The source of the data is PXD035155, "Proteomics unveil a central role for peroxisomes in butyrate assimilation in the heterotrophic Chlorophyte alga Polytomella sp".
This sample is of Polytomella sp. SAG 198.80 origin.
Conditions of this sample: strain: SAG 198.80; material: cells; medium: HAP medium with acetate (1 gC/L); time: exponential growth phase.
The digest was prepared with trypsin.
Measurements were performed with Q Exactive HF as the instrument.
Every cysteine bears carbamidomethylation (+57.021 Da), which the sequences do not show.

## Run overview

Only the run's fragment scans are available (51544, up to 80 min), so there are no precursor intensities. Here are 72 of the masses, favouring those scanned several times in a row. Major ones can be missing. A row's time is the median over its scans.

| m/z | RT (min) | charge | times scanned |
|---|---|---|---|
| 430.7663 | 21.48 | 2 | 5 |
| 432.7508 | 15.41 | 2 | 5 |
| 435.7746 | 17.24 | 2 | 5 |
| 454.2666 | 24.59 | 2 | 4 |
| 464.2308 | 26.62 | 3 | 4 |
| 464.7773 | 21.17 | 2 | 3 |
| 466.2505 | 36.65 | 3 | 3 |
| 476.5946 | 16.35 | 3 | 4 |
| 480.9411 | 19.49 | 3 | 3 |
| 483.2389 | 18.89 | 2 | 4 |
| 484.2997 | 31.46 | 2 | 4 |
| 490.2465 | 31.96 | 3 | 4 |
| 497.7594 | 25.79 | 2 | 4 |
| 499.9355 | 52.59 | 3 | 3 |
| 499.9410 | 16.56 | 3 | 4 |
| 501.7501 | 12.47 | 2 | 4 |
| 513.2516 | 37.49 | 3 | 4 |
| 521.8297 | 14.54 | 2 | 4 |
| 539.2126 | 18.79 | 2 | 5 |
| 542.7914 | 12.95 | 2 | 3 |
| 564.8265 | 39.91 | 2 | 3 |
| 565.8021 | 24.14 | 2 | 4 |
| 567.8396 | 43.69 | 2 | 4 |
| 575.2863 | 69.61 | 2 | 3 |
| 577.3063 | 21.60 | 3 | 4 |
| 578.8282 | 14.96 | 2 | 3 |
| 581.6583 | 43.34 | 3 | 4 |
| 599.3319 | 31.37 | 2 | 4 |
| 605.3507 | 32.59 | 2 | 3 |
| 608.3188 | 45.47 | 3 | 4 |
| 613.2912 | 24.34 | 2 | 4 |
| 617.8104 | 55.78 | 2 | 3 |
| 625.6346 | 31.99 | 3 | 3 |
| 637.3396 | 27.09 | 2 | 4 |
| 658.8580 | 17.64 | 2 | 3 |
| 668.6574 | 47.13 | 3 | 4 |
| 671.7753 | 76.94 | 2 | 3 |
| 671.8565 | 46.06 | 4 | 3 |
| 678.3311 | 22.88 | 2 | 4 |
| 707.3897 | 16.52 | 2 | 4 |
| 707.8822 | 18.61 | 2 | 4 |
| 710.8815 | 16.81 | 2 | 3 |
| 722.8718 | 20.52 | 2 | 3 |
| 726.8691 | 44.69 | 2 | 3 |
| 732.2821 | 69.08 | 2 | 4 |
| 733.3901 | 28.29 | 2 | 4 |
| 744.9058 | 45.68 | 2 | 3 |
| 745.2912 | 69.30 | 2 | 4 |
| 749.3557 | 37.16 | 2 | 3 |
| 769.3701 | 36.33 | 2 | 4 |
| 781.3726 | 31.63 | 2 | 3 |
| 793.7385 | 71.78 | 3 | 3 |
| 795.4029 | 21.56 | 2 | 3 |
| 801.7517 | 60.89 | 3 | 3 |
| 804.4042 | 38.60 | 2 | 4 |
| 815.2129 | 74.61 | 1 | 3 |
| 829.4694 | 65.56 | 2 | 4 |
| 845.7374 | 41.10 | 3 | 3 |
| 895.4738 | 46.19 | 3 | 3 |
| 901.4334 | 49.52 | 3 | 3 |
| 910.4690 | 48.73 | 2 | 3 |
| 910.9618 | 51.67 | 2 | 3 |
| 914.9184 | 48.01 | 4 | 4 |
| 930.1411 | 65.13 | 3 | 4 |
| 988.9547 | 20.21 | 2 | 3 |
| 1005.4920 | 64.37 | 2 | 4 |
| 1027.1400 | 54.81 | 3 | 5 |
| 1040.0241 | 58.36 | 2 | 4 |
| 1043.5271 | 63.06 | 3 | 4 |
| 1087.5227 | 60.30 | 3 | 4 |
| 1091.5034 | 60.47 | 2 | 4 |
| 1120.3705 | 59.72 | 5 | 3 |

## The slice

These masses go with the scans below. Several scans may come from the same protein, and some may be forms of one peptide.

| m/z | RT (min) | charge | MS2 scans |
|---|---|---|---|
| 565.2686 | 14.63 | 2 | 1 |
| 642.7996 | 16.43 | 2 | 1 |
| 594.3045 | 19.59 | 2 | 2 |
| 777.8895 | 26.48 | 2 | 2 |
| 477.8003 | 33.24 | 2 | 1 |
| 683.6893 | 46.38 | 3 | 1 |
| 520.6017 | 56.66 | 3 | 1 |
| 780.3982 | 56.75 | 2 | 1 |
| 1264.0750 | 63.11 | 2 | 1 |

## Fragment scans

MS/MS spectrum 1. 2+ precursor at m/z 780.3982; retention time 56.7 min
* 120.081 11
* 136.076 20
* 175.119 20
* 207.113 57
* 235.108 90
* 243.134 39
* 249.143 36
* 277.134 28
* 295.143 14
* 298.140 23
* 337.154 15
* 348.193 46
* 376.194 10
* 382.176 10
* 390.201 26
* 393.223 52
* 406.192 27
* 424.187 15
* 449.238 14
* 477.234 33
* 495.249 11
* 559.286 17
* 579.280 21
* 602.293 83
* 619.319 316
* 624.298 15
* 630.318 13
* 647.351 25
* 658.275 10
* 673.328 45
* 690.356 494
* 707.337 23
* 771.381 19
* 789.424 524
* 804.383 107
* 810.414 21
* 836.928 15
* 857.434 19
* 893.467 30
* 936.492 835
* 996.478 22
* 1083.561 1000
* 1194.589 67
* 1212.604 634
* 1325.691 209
Candidate peptides:
1. AYLEFFVAPEAFR (confidence 0.99)
Explained peaks: 175.12 -> y1; 393.22 -> y3; 619.32 -> y5; 690.36 -> y6; 789.42 -> y7; 936.49 -> y8; 1083.56 -> y9; 1212.60 -> y10; 1325.69 -> y11; 235.11 -> b2; 348.19 -> b3; 477.23 -> b4; 624.30 -> b5; 376.19 -> y3-NH3; 602.29 -> y5-NH3; 673.33 -> y6-NH3; 1194.59 -> y10-H2O; 207.11 -> a2; 449.24 -> a4; 243.13 -> internal LE; 295.14 -> internal FF; 298.14 -> internal APE; 390.20 -> internal LEF; 424.19 -> internal EFF; 120.08 -> F immonium; 136.08 -> Y immonium

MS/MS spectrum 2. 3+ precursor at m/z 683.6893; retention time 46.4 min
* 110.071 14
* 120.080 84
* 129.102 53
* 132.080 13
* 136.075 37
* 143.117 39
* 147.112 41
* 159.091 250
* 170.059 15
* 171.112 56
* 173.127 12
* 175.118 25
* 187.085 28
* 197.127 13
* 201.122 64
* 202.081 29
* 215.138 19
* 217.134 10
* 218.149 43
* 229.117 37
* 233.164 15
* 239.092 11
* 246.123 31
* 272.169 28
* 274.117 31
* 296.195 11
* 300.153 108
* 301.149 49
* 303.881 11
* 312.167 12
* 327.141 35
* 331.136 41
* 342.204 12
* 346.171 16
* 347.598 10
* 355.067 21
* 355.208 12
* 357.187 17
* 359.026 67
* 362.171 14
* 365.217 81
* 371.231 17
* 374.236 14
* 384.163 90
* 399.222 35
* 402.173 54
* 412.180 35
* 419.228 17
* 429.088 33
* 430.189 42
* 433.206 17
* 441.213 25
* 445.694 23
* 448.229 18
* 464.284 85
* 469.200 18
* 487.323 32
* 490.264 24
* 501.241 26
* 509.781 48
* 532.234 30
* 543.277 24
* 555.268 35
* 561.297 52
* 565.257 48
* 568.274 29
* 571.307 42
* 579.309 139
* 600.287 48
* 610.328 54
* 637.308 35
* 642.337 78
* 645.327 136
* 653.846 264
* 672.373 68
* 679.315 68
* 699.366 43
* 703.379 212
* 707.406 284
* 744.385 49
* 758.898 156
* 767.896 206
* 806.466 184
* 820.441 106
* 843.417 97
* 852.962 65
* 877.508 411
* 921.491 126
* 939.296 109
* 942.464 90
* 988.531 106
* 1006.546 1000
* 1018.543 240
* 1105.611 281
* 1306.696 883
Candidate peptides:
1. ASWGIEVSNVEAVKDVFAK (confidence 0.99)
Explained peaks: 147.11 -> y1; 218.15 -> y2; 365.22 -> y3; 464.28 -> y4; 579.31 -> y5; 707.41 -> y6; 806.47 -> y7; 877.51 -> y8; 1006.55 -> y9; 1105.61 -> y10; 610.33 -> y11++; 1306.70 -> y12; 653.85 -> y12++; 703.38 -> y13++; 767.90 -> y14++; 852.96 -> y16++; 402.17 -> b4; 129.10 -> y1-H2O; 201.12 -> y2-NH3; 561.30 -> y5-H2O; 988.53 -> y9-H2O; 645.33 -> y12-NH3++; 758.90 -> y14-H2O++; 327.14 -> b3-H2O; 384.16 -> b4-H2O; 143.12 -> internal GI-CO; 171.11 -> internal GI; 202.08 -> internal SN; 229.12 -> internal EV; 246.12 -> internal SW-CO; 274.12 -> internal SW; 300.15 -> internal GIE; 301.15 -> internal VSN; 331.14 -> internal SWG; 357.19 -> internal WGI; 362.17 -> internal DVF; 399.22 -> internal GIEV; 430.19 -> internal EVSN; 433.21 -> internal DVFA; 490.26 -> internal KDVF; 120.08 -> F immonium; 159.09 -> W immonium

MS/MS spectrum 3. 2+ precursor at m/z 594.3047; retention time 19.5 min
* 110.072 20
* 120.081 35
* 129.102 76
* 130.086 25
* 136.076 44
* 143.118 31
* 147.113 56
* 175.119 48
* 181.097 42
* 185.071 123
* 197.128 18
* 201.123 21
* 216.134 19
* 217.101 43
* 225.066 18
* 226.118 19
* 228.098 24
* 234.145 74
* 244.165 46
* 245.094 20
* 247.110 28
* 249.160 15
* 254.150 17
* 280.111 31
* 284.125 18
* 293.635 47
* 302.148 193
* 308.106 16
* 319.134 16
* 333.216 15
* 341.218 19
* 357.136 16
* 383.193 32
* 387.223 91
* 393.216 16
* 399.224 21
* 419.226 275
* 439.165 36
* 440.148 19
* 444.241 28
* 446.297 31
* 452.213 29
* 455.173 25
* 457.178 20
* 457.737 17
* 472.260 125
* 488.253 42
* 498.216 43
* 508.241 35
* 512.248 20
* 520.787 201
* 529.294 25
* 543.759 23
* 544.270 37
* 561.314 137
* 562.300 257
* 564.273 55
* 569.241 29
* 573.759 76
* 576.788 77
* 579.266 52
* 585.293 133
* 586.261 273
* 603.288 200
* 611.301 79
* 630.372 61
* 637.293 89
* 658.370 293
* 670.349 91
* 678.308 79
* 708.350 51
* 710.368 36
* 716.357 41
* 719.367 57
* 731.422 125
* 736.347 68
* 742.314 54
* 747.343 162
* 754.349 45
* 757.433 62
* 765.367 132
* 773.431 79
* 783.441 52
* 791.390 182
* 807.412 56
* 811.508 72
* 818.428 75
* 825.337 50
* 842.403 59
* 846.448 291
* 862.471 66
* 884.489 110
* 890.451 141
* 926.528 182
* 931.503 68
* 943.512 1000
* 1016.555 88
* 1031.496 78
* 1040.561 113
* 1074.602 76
Candidate peptides:
1. M(+15.99)PPDAVDLVSK (confidence 0.99)
Explained peaks: 147.11 -> y1; 234.15 -> y2; 333.22 -> y3; 446.30 -> y4; 561.31 -> y5; 731.42 -> y7; 846.45 -> y8; 943.51 -> y9; 472.26 -> y9++; 1040.56 -> y10; 520.79 -> y10++; 245.09 -> b2; 457.18 -> b4; 742.31 -> b7; 129.10 -> y1-H2O; 130.09 -> y1-NH3; 216.13 -> y2-H2O; 181.10 -> b2-CH4SO; 439.17 -> b4-H2O; 678.31 -> b7-CH4SO; 791.39 -> b8-CH4SO; 217.10 -> a2; 562.30 -> precursor-CH4SO++; 585.29 -> precursor-H2O++; 284.13 -> internal PDA; 383.19 -> internal PDAV; 399.22 -> internal AVDL; 498.22 -> internal PDAVD; 611.30 -> internal PDAVDL

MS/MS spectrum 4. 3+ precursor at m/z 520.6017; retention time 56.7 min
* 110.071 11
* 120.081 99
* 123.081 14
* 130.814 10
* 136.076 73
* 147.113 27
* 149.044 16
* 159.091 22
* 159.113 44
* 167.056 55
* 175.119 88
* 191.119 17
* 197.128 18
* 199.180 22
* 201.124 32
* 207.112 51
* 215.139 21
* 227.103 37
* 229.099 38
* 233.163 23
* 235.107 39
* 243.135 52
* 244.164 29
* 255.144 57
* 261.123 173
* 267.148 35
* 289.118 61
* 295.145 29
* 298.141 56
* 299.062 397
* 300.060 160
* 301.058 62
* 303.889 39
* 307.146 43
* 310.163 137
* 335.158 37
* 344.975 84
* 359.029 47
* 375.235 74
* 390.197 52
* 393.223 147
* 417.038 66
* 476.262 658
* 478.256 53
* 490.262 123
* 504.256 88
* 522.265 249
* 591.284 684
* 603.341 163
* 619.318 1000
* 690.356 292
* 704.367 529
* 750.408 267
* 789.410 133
The same neutral mass as scan 1, in a different charge state and at about the same time. Recurring here: scan 1's b2, y1, y3, y5 and y6.
Candidate peptides:
1. AYLEFFVAPEAFR (confidence 0.99)
Explained peaks: 175.12 -> y1; 393.22 -> y3; 522.27 -> y4; 619.32 -> y5; 310.16 -> y5++; 690.36 -> y6; 235.11 -> b2; 504.26 -> y4-H2O; 207.11 -> a2; 298.14 -> internal APE; 120.08 -> F immonium; 136.08 -> Y immonium

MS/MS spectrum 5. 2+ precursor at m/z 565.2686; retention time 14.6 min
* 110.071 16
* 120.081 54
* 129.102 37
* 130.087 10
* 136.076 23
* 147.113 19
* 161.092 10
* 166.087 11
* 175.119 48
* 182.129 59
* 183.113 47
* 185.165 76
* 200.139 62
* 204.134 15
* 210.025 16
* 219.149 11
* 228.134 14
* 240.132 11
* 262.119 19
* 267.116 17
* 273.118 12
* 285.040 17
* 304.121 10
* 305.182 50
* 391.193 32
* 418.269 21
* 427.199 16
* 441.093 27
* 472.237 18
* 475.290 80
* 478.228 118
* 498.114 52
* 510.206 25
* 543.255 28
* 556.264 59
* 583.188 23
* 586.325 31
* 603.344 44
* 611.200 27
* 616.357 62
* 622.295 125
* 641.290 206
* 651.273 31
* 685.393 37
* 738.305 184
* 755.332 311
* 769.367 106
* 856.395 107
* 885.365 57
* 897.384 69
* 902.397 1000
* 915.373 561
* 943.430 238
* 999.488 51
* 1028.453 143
Candidate peptides:
1. QVFNYSTDR (confidence 0.99)
Explained peaks: 175.12 -> y1; 391.19 -> y3; 478.23 -> y4; 641.29 -> y5; 755.33 -> y6; 902.40 -> y7; 228.13 -> b2; 273.12 -> y2-NH3; 738.31 -> y6-NH3; 885.37 -> y7-NH3; 200.14 -> a2; 556.26 -> precursor-H2O++; 262.12 -> internal FN; 120.08 -> F immonium; 136.08 -> Y immonium

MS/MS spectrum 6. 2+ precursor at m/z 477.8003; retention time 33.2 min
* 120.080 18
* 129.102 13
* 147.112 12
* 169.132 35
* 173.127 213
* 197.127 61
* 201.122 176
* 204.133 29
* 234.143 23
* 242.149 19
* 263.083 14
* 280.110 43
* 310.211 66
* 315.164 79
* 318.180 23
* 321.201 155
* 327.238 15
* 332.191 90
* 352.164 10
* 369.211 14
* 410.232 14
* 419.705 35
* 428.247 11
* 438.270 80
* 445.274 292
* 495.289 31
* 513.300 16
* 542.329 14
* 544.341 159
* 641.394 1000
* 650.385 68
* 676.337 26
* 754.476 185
Candidate peptides:
1. SLLPVLQGK (confidence 0.99)
Explained peaks: 147.11 -> y1; 204.13 -> y2; 332.19 -> y3; 445.27 -> y4; 544.34 -> y5; 641.39 -> y6; 321.20 -> y6++; 754.48 -> y7; 201.12 -> b2; 129.10 -> y1-H2O; 315.16 -> y3-NH3; 428.25 -> y4-NH3; 173.13 -> a2; 169.13 -> internal PV-CO; 197.13 -> internal PV; 242.15 -> internal LQ; 310.21 -> internal LPV; 438.27 -> internal PVLQ; 495.29 -> internal PVLQG

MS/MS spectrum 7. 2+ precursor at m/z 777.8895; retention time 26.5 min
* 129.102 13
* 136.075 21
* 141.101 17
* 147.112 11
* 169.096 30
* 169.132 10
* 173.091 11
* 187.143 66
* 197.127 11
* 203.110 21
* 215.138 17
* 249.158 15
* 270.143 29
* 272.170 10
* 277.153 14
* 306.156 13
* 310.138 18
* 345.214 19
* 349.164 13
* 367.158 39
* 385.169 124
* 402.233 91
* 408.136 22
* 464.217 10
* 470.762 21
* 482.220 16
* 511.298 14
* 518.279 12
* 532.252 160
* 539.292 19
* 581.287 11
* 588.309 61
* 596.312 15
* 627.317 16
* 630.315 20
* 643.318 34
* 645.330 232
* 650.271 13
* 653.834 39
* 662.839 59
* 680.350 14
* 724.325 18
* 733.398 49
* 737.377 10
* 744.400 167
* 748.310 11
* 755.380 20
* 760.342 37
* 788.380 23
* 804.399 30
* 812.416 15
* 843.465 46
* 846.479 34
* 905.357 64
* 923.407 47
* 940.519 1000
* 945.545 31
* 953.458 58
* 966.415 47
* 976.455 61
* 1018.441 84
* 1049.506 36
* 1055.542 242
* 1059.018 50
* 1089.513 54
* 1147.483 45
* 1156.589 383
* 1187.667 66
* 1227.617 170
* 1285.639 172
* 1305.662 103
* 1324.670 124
Candidate peptides:
1. ETPATDPVVGWGPTK (confidence 0.99)
Explained peaks: 147.11 -> y1; 345.21 -> y3; 402.23 -> y4; 588.31 -> y5; 645.33 -> y6; 744.40 -> y7; 843.47 -> y8; 940.52 -> y9; 470.76 -> y9++; 1055.54 -> y10; 1156.59 -> y11; 1227.62 -> y12; 1324.67 -> y13; 662.84 -> y13++; 129.10 -> y1-H2O; 627.32 -> y6-H2O; 653.83 -> y13-H2O++; 310.14 -> b3-H2O; 482.22 -> b5-H2O; 141.10 -> internal PA-CO; 169.10 -> internal PA; 169.13 -> internal PV-CO; 173.09 -> internal AT; 197.13 -> internal PV; 270.14 -> internal TPA; 385.17 -> internal PATD; 539.29 -> internal PVVGW; 581.29 -> internal PATDPV; 596.31 -> internal PVVGWG

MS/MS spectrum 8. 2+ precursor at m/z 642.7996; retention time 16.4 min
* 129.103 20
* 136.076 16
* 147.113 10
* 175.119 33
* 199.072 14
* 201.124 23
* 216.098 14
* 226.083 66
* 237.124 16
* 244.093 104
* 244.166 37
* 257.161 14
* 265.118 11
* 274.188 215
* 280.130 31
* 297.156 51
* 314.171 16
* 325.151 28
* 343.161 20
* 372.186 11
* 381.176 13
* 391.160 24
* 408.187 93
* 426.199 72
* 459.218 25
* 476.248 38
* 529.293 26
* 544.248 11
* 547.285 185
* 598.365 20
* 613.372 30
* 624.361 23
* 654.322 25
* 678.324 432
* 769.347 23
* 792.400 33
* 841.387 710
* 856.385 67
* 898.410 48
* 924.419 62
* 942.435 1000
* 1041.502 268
Candidate peptides:
1. ENVTYMASDVR (confidence 0.99)
Explained peaks: 175.12 -> y1; 274.19 -> y2; 476.25 -> y4; 547.29 -> y5; 678.32 -> y6; 841.39 -> y7; 942.44 -> y8; 1041.50 -> y9; 244.09 -> b2; 343.16 -> b3; 257.16 -> y2-NH3; 372.19 -> y3-NH3; 459.22 -> y4-NH3; 924.42 -> y8-H2O; 226.08 -> b2-H2O; 325.15 -> b3-H2O; 426.20 -> b4-H2O; 216.10 -> a2; 201.12 -> internal VT; 237.12 -> internal TY-CO; 265.12 -> internal TY; 136.08 -> Y immonium

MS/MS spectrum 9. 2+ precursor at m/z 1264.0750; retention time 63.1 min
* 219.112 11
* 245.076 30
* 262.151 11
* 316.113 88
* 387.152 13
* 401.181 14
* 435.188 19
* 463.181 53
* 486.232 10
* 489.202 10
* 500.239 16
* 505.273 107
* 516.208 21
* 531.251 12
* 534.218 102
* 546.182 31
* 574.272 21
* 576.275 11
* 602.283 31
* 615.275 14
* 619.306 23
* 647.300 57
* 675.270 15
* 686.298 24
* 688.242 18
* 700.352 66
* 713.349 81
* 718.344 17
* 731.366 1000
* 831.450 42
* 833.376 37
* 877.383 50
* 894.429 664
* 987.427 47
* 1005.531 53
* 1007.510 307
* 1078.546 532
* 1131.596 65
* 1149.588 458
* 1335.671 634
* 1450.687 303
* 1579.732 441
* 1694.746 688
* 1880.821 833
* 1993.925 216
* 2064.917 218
Candidate peptides:
1. DEAFALWDEDWAALYPEGSVSR (confidence 0.99)
Explained peaks: 262.15 -> y2; 505.27 -> y5; 731.37 -> y7; 894.43 -> y8; 1007.51 -> y9; 1078.55 -> y10; 1149.59 -> y11; 1335.67 -> y12; 1450.69 -> y13; 1579.73 -> y14; 1694.75 -> y15; 1880.82 -> y16; 1993.93 -> y17; 245.08 -> b2; 316.11 -> b3; 463.18 -> b4; 534.22 -> b5; 647.30 -> b6; 833.38 -> b7; 713.35 -> y7-H2O; 516.21 -> b5-H2O; 435.19 -> a4; 619.31 -> a6; 219.11 -> internal AF; 486.23 -> internal ALWD; 546.18 -> internal WDED

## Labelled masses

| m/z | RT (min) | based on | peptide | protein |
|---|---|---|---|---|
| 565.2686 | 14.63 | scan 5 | QVFNYSTDR | Protein kinase domain-containing protein (A0A7S0YNX6) |
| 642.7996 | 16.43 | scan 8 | ENVTYMASDVR | MTHFR SAM-binding regulatory domain-containing protein (A0A7S0YJX9) |
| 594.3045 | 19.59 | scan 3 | M(+15.99)PPDAVDLVSK | Protein kinase domain-containing protein (A0A7S0YNX6) |
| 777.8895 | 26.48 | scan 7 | ETPATDPVVGWGPTK | MTHFR SAM-binding regulatory domain-containing protein (A0A7S0YJX9) |
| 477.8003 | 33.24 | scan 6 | SLLPVLQGK | MTHFR SAM-binding regulatory domain-containing protein (A0A7S0YJX9) |
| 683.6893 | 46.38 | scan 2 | ASWGIEVSNVEAVKDVFAK | MTHFR SAM-binding regulatory domain-containing protein (A0A7S0YJX9) |
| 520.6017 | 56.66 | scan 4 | AYLEFFVAPEAFR | MTHFR SAM-binding regulatory domain-containing protein (A0A7S0YJX9) |
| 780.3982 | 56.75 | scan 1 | AYLEFFVAPEAFR | MTHFR SAM-binding regulatory domain-containing protein (A0A7S0YJX9) |
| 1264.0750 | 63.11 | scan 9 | DEAFALWDEDWAALYPEGSVSR | MTHFR SAM-binding regulatory domain-containing protein (A0A7S0YJX9) |

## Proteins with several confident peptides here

- Scans 1, 2, 4, 6, 7, 8 and 9: 6 peptides of MTHFR SAM-binding regulatory domain-containing protein (PPAR00522_LOCUS14581, A0A7S0YJX9, Polytomella parva). These scans cover residues 417-435, 484-498, 505-537 and 579-600 of its 629 residues.
- Scans 3 and 5: 2 peptides of Protein kinase domain-containing protein (PPAR00522_LOCUS14742, A0A7S0YNX6, Polytomella parva). These scans cover residues 85-93 and 341-351 of its 372 residues.